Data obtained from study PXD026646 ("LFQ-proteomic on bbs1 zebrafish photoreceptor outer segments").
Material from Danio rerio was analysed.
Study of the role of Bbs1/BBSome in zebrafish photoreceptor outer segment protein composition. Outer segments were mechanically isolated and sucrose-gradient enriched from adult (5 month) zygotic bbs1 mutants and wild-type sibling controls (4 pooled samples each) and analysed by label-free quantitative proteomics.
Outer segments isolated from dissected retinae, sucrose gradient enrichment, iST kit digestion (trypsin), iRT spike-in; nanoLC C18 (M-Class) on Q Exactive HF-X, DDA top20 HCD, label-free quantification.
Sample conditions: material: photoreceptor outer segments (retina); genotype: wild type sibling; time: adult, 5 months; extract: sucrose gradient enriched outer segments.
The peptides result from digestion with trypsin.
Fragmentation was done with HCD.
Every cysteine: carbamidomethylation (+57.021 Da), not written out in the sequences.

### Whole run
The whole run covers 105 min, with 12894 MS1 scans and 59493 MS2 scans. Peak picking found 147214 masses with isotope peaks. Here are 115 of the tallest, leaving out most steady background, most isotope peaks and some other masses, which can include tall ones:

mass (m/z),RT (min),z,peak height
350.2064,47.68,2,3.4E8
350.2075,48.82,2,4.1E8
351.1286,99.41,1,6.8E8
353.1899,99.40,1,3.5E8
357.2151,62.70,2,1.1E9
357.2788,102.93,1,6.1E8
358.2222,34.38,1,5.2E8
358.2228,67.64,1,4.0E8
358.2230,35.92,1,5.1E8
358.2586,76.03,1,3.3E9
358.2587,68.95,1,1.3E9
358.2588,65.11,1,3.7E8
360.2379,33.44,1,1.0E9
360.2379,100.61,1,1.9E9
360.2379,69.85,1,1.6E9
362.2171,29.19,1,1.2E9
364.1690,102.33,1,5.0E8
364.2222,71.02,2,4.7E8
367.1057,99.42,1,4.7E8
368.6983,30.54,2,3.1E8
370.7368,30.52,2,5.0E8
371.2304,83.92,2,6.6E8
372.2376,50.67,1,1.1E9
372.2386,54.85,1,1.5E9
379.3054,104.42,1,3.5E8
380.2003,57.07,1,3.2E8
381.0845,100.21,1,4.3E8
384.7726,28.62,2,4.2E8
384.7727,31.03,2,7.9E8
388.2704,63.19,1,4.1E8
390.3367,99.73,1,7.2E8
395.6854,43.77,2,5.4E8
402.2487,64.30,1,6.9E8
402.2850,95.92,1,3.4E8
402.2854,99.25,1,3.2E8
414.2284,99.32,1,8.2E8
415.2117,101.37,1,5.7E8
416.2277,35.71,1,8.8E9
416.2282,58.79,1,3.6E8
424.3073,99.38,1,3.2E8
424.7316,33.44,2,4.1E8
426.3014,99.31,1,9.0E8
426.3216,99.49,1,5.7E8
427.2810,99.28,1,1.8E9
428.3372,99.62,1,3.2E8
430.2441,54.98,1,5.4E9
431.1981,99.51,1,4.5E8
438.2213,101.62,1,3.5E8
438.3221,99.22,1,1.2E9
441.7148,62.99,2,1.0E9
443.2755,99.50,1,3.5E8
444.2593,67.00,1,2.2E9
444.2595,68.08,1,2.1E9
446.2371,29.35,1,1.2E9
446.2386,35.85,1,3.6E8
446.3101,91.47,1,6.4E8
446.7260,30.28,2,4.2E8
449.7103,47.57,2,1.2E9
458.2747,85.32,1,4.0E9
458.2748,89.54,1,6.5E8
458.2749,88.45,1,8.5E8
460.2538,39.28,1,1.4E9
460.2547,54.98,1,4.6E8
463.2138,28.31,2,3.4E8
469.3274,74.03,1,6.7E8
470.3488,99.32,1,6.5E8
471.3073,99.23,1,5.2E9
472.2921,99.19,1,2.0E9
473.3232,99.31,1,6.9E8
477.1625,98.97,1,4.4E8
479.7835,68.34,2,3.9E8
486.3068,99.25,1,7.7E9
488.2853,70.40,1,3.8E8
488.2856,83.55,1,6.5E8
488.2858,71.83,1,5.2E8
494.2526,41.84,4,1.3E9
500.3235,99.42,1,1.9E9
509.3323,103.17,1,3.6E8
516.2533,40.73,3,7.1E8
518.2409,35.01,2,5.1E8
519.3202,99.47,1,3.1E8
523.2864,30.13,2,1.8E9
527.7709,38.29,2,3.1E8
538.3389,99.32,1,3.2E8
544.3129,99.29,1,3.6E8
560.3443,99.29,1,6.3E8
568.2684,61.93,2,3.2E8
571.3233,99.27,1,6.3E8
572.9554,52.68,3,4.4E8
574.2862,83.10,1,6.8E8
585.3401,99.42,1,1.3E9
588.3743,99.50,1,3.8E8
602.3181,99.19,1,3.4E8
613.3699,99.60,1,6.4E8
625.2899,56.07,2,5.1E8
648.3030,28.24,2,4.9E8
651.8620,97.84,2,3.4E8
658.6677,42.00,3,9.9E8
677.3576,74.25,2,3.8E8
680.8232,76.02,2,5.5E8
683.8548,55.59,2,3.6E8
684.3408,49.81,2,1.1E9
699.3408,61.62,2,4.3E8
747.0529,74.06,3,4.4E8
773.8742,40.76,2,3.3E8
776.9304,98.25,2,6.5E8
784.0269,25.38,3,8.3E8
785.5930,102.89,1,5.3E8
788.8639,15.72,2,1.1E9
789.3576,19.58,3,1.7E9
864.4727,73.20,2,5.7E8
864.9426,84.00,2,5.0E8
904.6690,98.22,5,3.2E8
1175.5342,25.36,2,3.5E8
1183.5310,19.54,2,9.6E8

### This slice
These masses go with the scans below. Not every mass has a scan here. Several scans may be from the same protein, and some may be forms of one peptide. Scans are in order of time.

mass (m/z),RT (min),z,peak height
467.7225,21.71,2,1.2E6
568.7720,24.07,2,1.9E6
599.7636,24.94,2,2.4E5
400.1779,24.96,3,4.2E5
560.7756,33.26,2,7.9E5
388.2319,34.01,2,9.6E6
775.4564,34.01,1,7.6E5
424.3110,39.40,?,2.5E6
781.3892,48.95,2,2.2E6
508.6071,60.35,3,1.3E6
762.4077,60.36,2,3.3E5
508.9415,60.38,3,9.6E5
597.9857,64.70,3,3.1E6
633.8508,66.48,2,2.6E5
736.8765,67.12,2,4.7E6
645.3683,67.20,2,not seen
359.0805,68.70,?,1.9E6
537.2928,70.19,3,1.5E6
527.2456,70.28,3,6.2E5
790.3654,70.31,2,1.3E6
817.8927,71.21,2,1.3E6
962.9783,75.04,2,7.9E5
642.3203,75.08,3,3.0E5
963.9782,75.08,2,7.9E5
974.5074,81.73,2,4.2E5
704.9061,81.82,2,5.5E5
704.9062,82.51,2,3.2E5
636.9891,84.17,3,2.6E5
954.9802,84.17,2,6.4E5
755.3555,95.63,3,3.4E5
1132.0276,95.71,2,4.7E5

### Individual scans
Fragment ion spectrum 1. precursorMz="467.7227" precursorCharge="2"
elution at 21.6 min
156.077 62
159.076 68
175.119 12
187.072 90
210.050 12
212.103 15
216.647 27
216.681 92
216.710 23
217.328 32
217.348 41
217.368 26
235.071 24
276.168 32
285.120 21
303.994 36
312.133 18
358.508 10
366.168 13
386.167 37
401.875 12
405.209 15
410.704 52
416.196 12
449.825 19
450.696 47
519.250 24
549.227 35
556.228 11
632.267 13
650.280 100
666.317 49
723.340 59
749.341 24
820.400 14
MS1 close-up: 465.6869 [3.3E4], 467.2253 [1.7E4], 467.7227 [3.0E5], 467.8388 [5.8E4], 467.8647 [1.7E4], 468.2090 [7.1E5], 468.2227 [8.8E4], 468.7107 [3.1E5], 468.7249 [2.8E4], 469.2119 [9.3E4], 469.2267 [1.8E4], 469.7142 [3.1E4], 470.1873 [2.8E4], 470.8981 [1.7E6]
Interpreted peaks:
175.119 → y1
276.168 → y2
405.209 → y3
519.250 → y4
666.317 → y5
723.340 → y6
820.400 → y7
410.704 → y7 2+
212.103 → b2
416.196 → b4
Assignment: NPGFNETR
Confidence: 0.99
Next best: none

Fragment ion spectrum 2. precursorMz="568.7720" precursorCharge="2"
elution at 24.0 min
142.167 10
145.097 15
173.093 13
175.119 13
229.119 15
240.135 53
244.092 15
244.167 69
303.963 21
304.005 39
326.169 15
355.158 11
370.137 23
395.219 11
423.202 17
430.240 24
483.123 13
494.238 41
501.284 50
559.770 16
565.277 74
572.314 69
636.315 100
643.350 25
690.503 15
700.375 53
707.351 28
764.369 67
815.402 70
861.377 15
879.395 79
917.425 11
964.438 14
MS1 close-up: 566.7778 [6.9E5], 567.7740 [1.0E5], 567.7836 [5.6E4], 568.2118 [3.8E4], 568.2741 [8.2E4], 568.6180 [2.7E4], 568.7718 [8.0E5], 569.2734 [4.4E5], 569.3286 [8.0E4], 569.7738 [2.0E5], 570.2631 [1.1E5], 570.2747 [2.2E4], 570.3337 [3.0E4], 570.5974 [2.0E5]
Interpreted peaks:
175.119 → y1
423.202 → y3
494.238 → y4
565.277 → y5
636.315 → y6
707.351 → y7
764.369 → y8
879.395 → y9
430.240 → y4-CH4SO
572.314 → y6-CH4SO
643.350 → y7-CH4SO
700.375 → y8-CH4SO
815.402 → y9-CH4SO
240.135 → b3-H2O
355.158 → b4-H2O
559.770 → p-H2O 2+
145.097 → int. AT-CO
173.093 → int. AT
229.119 → int. ID
244.092 → int. DGA
Assignment: GSIDGAAAATM[Oxidation]R
Confidence: 0.99
Next best: none

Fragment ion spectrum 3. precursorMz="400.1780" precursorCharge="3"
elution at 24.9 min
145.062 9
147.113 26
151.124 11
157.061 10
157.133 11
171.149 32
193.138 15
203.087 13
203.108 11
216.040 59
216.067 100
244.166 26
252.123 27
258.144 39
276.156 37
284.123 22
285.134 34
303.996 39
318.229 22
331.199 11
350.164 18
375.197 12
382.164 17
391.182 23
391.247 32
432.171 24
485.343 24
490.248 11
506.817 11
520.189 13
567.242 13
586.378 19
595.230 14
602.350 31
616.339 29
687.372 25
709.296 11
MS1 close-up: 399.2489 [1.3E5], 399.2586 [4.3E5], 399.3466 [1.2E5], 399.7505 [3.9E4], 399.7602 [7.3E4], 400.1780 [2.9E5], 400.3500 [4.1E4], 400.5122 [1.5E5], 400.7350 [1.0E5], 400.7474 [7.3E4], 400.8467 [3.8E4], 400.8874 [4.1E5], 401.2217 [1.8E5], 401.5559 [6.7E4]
Interpreted peaks:
147.113 → y1
276.156 → y2
391.182 → y3
490.248 → y4
285.134 → b2
432.171 → b3
595.230 → b4
258.144 → y2-H2O
567.242 → a4
Assignment: FHM[Oxidation]YNVDEK
Confidence: 0.99
Next best: none

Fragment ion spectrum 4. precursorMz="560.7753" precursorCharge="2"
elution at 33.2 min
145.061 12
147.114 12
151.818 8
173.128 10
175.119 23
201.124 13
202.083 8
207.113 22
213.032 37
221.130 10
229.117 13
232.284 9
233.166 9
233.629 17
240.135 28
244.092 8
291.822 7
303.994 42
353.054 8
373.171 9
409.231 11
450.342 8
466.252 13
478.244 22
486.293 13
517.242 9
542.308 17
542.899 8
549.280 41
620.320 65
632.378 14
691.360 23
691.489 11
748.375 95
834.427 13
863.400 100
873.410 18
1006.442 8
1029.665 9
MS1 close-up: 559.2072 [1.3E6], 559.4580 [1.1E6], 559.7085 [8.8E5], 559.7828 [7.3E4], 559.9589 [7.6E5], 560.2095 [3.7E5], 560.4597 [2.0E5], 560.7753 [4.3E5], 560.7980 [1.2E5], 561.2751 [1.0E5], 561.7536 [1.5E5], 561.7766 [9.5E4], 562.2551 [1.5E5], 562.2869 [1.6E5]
Against scan 2, the neutral mass is about 15.99 Da lighter. Recurring here: that scan's y1. Moved by the same mass: scan 2's y4 to 478.244, y5 to 549.280, y6 to 620.320, y7 to 691.360, y8 to 748.375.
Interpreted peaks:
175.119 → y1
478.244 → y4
549.280 → y5
620.320 → y6
691.360 → y7
748.375 → y8
863.400 → y9
145.061 → b2
373.171 → b4
240.135 → b3-H2O
173.128 → int. SI-CO
201.124 → int. SI
229.117 → int. ID
244.092 → int. DGA
Assignment: GSIDGAAAATMR
Confidence: 0.99
Next best: none

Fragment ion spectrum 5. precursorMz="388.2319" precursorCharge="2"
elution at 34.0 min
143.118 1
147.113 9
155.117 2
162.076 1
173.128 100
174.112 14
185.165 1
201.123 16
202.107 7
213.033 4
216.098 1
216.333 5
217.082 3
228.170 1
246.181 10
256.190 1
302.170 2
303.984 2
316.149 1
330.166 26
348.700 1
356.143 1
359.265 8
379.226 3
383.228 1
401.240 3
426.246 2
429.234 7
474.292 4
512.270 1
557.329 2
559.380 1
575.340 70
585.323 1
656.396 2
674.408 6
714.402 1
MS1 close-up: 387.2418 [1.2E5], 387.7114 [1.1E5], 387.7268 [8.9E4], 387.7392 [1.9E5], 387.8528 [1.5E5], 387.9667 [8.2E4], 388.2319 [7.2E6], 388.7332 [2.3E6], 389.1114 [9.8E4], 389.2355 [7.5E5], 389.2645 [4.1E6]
Interpreted peaks:
147.113 → y1
246.181 → y2
359.265 → y3
474.292 → y4
575.340 → y5
674.408 → y6
201.123 → b2
302.170 → b3
228.170 → y2-H2O
557.329 → y5-H2O
656.396 → y6-H2O
512.270 → b5-H2O
173.128 → a2
379.226 → p-H2O 2+
217.082 → int. TD
316.149 → int. VTD
330.166 → int. TDL
429.234 → int. VTDL
Assignment: TVTDLVK
Confidence: 0.99
Next best: none

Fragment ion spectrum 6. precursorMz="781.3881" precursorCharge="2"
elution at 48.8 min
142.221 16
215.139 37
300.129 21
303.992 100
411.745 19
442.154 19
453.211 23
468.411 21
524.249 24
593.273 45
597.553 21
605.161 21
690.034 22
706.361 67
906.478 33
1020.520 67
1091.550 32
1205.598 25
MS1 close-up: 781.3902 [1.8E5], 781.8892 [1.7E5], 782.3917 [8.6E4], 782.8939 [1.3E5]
Interpreted peaks:
593.273 → y5
706.361 → y6
906.478 → y8
1020.520 → y9
1091.550 → y10
1205.598 → y11
453.211 → b4-H2O
524.249 → b5-H2O
215.139 → a2
300.129 → int. NNA
Assignment: EINNANSILTDETK
Confidence: 0.90
Next best: none

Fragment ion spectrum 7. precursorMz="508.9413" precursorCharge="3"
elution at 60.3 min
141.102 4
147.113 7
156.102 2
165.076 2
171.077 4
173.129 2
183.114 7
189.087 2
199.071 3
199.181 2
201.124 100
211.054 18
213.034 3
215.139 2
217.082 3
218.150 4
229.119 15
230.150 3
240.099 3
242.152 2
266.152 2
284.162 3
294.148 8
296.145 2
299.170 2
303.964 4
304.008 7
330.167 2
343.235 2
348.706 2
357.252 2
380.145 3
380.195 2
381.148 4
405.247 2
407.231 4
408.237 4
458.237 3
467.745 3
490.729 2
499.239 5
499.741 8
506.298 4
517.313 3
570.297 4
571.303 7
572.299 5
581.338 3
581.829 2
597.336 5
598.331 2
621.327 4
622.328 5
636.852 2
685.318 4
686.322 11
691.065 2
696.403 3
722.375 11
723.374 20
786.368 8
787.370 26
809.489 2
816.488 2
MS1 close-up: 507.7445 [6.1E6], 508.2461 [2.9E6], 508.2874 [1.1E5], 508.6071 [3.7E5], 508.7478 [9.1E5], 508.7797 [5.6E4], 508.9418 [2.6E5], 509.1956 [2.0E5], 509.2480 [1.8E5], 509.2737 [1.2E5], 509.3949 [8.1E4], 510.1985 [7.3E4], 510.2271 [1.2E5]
Interpreted peaks:
147.113 → y1
218.150 → y2
597.336 → y5
299.170 → y5 2+
696.403 → y6
348.706 → y6 2+
809.489 → y7
405.247 → y7 2+
217.082 → b2
201.124 → y2-NH3
330.167 → y3-NH3
581.338 → y10-NH3 2+
199.071 → b2-H2O
189.087 → a2
380.195 → int. HLE
Assignment: ESEQQLLVHLEAK as its M+1 isotope
Confidence: 0.99
Next best: none

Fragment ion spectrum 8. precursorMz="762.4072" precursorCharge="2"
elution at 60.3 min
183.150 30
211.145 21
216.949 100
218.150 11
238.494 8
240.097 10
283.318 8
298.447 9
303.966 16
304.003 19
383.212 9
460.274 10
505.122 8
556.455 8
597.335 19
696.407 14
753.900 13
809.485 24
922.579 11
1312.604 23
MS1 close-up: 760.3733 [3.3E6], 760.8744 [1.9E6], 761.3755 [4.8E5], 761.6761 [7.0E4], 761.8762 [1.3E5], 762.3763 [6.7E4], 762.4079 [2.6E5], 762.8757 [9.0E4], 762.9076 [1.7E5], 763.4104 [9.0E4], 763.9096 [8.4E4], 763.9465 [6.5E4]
Interpreted peaks:
218.150 → y2
460.274 → y4
597.335 → y5
696.407 → y6
809.485 → y7
922.579 → y8
753.900 → p-NH3 2+
Assignment: ESEQQLLVHLEAK
Confidence: 0.99
Next best: none

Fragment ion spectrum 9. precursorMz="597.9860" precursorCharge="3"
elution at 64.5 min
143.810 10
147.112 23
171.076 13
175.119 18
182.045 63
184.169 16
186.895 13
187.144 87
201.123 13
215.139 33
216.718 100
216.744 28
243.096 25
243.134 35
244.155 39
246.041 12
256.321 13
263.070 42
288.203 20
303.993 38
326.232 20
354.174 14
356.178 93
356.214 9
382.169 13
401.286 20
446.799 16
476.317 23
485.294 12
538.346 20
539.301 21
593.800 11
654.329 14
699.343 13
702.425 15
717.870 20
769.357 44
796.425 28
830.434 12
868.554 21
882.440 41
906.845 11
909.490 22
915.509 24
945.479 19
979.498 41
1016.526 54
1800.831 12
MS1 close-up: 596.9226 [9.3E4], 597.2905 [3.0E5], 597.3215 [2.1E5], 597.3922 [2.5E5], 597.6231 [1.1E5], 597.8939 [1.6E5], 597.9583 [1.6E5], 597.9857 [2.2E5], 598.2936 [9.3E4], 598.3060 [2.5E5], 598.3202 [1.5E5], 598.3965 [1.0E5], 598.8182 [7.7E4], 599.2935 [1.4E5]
Interpreted peaks:
175.119 → y1
539.301 → y5
654.329 → y6
769.357 → y7
882.440 → y8
717.870 → y13 2+
796.425 → b7
909.490 → b8
201.123 → a2
Assignment: DLKPENVLLDDAGHVR as its M+1 isotope
Confidence: 0.90
Next best: none

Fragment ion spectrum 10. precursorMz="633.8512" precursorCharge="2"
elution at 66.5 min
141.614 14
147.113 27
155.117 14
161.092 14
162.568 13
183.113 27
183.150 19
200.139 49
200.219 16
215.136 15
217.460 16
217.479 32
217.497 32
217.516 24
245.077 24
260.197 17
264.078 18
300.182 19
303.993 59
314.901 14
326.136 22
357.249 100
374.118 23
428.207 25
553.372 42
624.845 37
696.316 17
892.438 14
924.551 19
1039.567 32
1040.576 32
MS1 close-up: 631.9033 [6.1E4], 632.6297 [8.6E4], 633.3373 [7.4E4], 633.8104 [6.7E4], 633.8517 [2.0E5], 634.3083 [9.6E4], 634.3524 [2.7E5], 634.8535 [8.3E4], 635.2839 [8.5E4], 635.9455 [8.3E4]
Interpreted peaks:
147.113 → y1
260.197 → y2
357.249 → y3
553.372 → y5
1039.567 → y9
326.136 → b3-NH3
696.316 → b6-H2O
892.438 → b8-H2O
200.139 → a2
624.845 → p-H2O 2+
245.077 → int. DE
374.118 → int. DEE
1040.576 → y9 isotope
Assignment: QVDEEIPVPLK
Confidence: 0.99
Next best: none

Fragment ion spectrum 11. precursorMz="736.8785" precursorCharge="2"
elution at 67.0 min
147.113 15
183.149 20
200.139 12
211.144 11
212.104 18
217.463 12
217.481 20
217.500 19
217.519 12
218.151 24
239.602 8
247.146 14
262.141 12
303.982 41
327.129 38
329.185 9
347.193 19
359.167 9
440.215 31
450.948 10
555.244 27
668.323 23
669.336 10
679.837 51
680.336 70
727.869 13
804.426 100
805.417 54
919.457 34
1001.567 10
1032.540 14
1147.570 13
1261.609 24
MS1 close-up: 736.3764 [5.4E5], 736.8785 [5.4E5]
Interpreted peaks:
147.113 → y1
218.151 → y2
347.193 → y3
804.426 → y7
919.457 → y8
1032.540 → y9
1147.570 → y10
1261.609 → y11
679.837 → y12 2+
211.144 → b2
440.215 → b4
668.323 → b6
200.139 → y2-H2O
329.185 → y3-H2O
183.149 → a2
727.869 → p-NH3 2+
212.104 → int. PN
247.146 → int. FV
327.129 → int. PND
555.244 → int. PNDLD
680.336 → y12 2+ isotope
Assignment: LPNDLDPNFVEAK as its M+1 isotope
Confidence: 0.99
Next best: none

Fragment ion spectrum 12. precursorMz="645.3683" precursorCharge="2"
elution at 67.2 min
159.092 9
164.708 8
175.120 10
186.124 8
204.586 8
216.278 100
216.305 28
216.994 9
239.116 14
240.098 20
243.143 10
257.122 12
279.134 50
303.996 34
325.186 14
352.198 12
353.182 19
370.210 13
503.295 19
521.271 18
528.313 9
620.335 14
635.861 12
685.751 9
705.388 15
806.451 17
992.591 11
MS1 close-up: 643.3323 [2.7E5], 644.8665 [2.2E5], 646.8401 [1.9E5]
Interpreted peaks:
279.134 → y2
521.271 → y5
705.388 → y7
806.451 → y8
257.122 → b2
370.210 → b3
239.116 → b2-H2O
240.098 → b2-NH3
352.198 → b3-H2O
353.182 → b3-NH3
992.591 → b10-H2O
635.861 → p-H2O 2+
186.124 → int. GK
243.143 → int. GGK
Assignment: QQILTALGGKPY as its M+1 isotope
Confidence: 0.99
Next best: none

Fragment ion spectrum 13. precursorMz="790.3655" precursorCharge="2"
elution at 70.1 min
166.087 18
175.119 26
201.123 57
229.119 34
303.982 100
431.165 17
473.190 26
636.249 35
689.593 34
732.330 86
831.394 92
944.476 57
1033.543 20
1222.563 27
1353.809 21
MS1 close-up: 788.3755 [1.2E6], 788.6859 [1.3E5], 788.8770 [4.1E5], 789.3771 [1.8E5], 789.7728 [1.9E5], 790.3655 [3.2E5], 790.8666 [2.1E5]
Interpreted peaks:
175.119 → y1
732.330 → y6
831.394 → y7
944.476 → y8
1222.563 → y10
229.119 → b2
473.190 → b4
636.249 → b5
201.123 → a2
Assignment: DIEDYIVAQENDR
Confidence: 0.99
Next best: none

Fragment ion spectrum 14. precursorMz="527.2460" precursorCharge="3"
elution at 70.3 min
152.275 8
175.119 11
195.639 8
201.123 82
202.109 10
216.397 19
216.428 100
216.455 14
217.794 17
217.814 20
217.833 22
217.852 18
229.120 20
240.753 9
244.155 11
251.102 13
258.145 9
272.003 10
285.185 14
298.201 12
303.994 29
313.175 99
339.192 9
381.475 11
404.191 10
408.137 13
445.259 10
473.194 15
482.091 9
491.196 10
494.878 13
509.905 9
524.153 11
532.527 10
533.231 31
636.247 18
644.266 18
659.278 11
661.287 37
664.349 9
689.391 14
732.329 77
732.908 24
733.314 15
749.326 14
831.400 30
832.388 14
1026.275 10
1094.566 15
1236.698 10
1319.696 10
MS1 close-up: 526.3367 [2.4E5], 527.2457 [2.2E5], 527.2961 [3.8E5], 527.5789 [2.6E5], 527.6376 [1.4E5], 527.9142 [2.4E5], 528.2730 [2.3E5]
The same neutral mass as scan 13, in a different charge state and at about the same time. Shared peaks include that scan's b2, b4, b5, y1, y6 and y7.
Interpreted peaks:
175.119 → y1
404.191 → y3
533.231 → y4
661.287 → y5
732.329 → y6
831.400 → y7
229.120 → b2
473.194 → b4
636.247 → b5
749.326 → b6
644.266 → y5-NH3
201.123 → a2
Assignment: DIEDYIVAQENDR
Confidence: 0.99
Next best: none

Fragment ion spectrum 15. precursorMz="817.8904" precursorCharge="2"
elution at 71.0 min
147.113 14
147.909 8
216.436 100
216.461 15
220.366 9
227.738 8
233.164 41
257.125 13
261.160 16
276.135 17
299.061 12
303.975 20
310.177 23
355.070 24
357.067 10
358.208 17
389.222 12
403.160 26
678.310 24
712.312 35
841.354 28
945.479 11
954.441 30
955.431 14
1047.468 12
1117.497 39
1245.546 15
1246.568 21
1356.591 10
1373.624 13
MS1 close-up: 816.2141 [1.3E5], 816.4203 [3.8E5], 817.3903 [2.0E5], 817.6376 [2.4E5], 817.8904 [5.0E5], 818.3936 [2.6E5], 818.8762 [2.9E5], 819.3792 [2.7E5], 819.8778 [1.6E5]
Interpreted peaks:
147.113 → y1
310.177 → y2
712.312 → y6
841.354 → y7
954.441 → y8
1117.497 → y9
1245.546 → y10
1373.624 → y11
261.160 → b2
389.222 → b3
1356.591 → y11-NH3
678.310 → y11-H2O 2+
233.164 → a2
257.125 → int. QQ
276.135 → int. FQ
Assignment: LFQQYLESEADYK as its M+1 isotope
Confidence: 0.99
Next best: none

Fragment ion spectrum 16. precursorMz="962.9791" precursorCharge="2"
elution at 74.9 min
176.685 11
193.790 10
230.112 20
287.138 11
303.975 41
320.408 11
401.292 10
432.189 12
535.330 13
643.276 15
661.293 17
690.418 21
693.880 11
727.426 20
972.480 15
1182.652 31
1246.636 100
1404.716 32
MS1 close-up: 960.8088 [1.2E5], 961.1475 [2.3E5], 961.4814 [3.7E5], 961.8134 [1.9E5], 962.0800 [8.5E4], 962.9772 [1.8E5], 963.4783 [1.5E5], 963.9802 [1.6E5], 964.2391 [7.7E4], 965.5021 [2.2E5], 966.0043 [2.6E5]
Interpreted peaks:
727.426 → y6
1246.636 → y11
1404.716 → y13
230.112 → b2
287.138 → b3
1182.652 → y11-CH4SO
432.189 → b4-H2O
661.293 → b7-H2O
Assignment: TQGYAGTPGFM[Oxidation]APELLQK
Confidence: 0.90
Next best: none

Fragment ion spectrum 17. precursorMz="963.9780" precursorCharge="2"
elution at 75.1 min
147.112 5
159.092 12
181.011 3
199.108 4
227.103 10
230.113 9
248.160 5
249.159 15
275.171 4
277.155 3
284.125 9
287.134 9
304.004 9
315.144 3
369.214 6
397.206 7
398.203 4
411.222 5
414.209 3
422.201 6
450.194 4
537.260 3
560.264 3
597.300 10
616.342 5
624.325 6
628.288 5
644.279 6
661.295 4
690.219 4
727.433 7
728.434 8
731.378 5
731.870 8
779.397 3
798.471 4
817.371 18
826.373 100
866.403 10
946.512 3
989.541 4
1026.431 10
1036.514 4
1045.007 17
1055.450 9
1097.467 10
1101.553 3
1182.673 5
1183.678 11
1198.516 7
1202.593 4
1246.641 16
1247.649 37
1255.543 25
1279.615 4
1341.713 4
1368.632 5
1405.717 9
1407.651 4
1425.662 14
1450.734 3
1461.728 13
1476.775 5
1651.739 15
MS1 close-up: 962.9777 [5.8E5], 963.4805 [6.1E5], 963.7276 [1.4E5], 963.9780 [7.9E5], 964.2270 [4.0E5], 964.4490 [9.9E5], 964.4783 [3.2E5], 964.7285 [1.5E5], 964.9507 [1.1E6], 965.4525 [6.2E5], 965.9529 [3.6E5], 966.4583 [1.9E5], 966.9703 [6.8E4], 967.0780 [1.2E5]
Interpreted peaks:
147.112 → y1
275.171 → y2
727.433 → y6
798.471 → y7
1246.641 → y11
230.113 → b2
287.134 → b3
450.194 → b4
1198.516 → b12
661.295 → b7-H2O
422.201 → a4
728.434 → y6 isotope
1247.649 → y11 isotope
Assignment: TQGYAGTPGFM[Oxidation]APELLQK as its M+2 isotope
Confidence: 0.85
Next best: none

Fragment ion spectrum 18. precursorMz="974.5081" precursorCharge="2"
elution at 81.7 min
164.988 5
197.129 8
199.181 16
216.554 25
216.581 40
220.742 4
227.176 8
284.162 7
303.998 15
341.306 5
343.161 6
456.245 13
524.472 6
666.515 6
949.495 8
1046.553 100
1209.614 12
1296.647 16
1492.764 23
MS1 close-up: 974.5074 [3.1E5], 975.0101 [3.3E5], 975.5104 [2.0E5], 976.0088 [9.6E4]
Interpreted peaks:
949.495 → y8
1046.553 → y9
1209.614 → y10
1296.647 → y11
1492.764 → y13
227.176 → b2
456.245 → b4
199.181 → a2
197.129 → int. PV
284.162 → int. PVS
343.161 → int. LND
Assignment: ILNDPVSYPPTFSQELK
Confidence: 0.90
Next best: none

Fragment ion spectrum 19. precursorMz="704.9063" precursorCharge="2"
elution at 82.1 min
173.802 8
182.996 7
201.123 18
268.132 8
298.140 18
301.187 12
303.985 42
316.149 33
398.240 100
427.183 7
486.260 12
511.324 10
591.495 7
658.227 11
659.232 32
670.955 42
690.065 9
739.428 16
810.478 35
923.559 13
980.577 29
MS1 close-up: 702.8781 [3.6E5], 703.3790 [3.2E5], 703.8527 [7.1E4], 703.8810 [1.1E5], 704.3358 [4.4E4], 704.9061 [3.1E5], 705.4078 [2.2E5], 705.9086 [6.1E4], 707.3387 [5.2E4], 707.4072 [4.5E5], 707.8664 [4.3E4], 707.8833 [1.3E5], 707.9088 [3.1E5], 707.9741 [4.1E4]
Interpreted peaks:
301.187 → y3
398.240 → y4
511.324 → y5
739.428 → y7
810.478 → y8
923.559 → y9
980.577 → y10
201.123 → b2
316.149 → b3
486.260 → b5
298.140 → b3-H2O
Assignment: LSDLGLAVELPPGK
Confidence: 0.99
Next best: none

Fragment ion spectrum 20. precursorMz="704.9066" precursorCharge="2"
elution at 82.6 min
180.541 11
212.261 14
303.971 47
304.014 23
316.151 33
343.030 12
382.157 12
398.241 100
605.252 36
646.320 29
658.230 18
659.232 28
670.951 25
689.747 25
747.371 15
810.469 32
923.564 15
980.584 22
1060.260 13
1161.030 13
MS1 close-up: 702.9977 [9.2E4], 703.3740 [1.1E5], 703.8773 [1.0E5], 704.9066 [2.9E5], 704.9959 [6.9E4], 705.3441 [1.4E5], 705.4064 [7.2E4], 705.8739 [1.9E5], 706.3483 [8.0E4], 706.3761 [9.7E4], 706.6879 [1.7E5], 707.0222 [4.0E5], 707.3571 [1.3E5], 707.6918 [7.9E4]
The same precursor as scan 19. Recurring here: scan 19's b3, y4, y8, y9 and y10.
Interpreted peaks:
398.241 → y4
810.469 → y8
923.564 → y9
980.584 → y10
316.151 → b3
Assignment: LSDLGLAVELPPGK
Confidence: 0.90
Next best: none

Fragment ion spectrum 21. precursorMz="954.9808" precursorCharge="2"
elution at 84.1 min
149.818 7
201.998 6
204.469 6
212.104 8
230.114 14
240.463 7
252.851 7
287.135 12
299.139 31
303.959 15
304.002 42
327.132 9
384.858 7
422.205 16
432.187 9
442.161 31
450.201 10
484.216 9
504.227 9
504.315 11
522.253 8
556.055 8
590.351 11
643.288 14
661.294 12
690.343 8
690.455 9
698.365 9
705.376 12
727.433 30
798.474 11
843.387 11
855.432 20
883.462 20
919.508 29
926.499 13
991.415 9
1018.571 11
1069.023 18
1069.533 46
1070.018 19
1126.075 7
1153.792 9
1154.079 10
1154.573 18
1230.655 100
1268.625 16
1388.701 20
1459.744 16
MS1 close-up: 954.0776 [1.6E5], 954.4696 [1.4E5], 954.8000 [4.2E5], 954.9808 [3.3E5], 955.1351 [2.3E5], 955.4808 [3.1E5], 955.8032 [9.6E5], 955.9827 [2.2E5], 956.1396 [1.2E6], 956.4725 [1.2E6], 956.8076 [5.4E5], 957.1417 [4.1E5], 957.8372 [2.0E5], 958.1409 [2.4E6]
Compared with scan 16, the neutral mass is about 16.00 Da lighter. Recurring here: that scan's b2, b3 and y6. Shifted by that mass: scan 16's y11 to 1230.655, y13 to 1388.701.
Interpreted peaks:
727.433 → y6
798.474 → y7
1230.655 → y11
1388.701 → y13
1459.744 → y14
230.114 → b2
287.135 → b3
450.201 → b4
212.104 → b2-H2O
432.187 → b4-H2O
661.294 → b7-H2O
422.205 → a4
504.227 → int. PGFMA
Assignment: TQGYAGTPGFMAPELLQK
Confidence: 0.90
Next best: none
Probably mixed in: YYDLGLPYRDQTDDQVTIDSAIATK (3+, m/z 954.47): b2 327.132, b3 442.161, y6 590.351, y7 705.376, y9 919.508, y10 1018.571

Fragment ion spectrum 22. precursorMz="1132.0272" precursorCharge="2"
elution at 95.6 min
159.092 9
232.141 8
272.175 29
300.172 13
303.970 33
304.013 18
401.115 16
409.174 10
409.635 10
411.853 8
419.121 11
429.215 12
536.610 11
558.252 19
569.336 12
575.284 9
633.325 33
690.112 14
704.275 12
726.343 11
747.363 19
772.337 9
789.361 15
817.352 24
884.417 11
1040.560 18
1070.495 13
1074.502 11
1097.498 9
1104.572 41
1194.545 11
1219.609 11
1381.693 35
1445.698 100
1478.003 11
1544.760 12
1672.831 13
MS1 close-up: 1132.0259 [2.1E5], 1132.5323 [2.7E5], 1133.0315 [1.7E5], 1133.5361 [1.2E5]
Interpreted peaks:
633.325 → y5
747.363 → y6
1104.572 → y9
1219.609 → y10
1445.698 → y12
1544.760 → y13
300.172 → b2
429.215 → b3
558.252 → b4
817.352 → b6
1381.693 → y12-CH4SO
272.175 → a2
789.361 → a6
401.115 → int. EEC-H2O
419.121 → int. EEC
159.092 → immonium W
Assignment: WIEECVPEDPFLNPELM[Oxidation]K as its M+1 isotope
Confidence: 0.99
Next best: none

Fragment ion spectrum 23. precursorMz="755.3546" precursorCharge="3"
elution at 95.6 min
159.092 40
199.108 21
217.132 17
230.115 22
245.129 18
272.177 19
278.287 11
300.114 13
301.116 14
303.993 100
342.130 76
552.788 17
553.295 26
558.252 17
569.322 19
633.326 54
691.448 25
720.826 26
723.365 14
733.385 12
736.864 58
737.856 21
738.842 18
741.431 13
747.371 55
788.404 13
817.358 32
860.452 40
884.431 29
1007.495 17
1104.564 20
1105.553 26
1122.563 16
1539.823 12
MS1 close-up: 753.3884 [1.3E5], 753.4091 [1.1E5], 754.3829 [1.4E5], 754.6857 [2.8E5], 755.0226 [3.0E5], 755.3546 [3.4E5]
Interpreted peaks:
633.326 → y5
747.371 → y6
860.452 → y7
1104.564 → y9
552.788 → y9 2+
723.365 → y12 2+
558.252 → b4
817.358 → b6
272.177 → a2
342.130 → int. PED
159.092 → immonium W
553.295 → y9 2+ isotope
Assignment: WIEECVPEDPFLNPELM[Oxidation]K as its M+2 isotope
Confidence: 0.90
Next best: none

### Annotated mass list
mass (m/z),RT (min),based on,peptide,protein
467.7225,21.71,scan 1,NPGFNETR,grk1b
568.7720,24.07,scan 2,GSIDGAAAATM[Oxidation]R,grk1b
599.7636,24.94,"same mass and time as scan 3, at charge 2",FHM[Oxidation]YNVDEK,grk1b
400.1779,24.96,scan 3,FHM[Oxidation]YNVDEK,grk1b
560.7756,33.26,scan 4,GSIDGAAAATMR,grk1b
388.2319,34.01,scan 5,TVTDLVK,gng13b
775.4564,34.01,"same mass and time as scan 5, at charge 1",TVTDLVK,gng13b
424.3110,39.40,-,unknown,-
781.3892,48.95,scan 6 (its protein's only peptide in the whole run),EINNANSILTDETK,dnajc5ga (rests on one peptide)
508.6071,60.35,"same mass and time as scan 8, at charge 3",ESEQQLLVHLEAK,grk1b
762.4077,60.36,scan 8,ESEQQLLVHLEAK,grk1b
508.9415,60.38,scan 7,ESEQQLLVHLEAK as its M+1 isotope,grk1b
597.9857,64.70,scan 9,DLKPENVLLDDAGHVR as its M+1 isotope,grk1b
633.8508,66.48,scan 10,QVDEEIPVPLK,Uncharacterized protein isoform X1 (A0AC58JFY7)
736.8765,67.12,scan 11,LPNDLDPNFVEAK as its M+1 isotope,grk1b
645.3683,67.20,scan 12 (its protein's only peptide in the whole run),QQILTALGGKPY as its M+1 isotope,chchd7 (rests on one peptide)
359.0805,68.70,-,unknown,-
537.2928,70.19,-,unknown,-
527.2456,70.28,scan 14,DIEDYIVAQENDR,grk1b
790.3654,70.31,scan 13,DIEDYIVAQENDR,grk1b
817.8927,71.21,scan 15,LFQQYLESEADYK as its M+1 isotope,grk1b
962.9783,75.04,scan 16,TQGYAGTPGFM[Oxidation]APELLQK,grk1b
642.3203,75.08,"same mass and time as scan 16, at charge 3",TQGYAGTPGFM[Oxidation]APELLQK,grk1b
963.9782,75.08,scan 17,TQGYAGTPGFM[Oxidation]APELLQK as its M+2 isotope,grk1b
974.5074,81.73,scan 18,ILNDPVSYPPTFSQELK,grk1b
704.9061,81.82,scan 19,LSDLGLAVELPPGK,grk1b
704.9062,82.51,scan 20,LSDLGLAVELPPGK,grk1b
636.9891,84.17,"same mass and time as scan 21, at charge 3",TQGYAGTPGFMAPELLQK,grk1b
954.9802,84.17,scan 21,TQGYAGTPGFMAPELLQK,grk1b
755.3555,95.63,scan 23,WIEECVPEDPFLNPELM[Oxidation]K as its M+2 isotope,gng13b
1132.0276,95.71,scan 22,WIEECVPEDPFLNPELM[Oxidation]K as its M+1 isotope,gng13b

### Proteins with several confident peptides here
- Scans 1, 2, 3, 4, 7, 8, 9, 11, 13, 14, 15, 16, 17, 18, 19, 20 and 21: 11 peptides of G protein-coupled receptor kinase (grk1b, Q49HN0). These scans cover residues 20-31, 71-83, 91-103, 148-160, 277-293, 317-346, 349-366, 408-424 and 540-552 of its 559 residues.
- Scans 5, 22 and 23: 2 peptides of Guanine nucleotide-binding protein subunit gamma (gng13b, Q6DH00). These scans cover residues 30-54 of its 67 residues.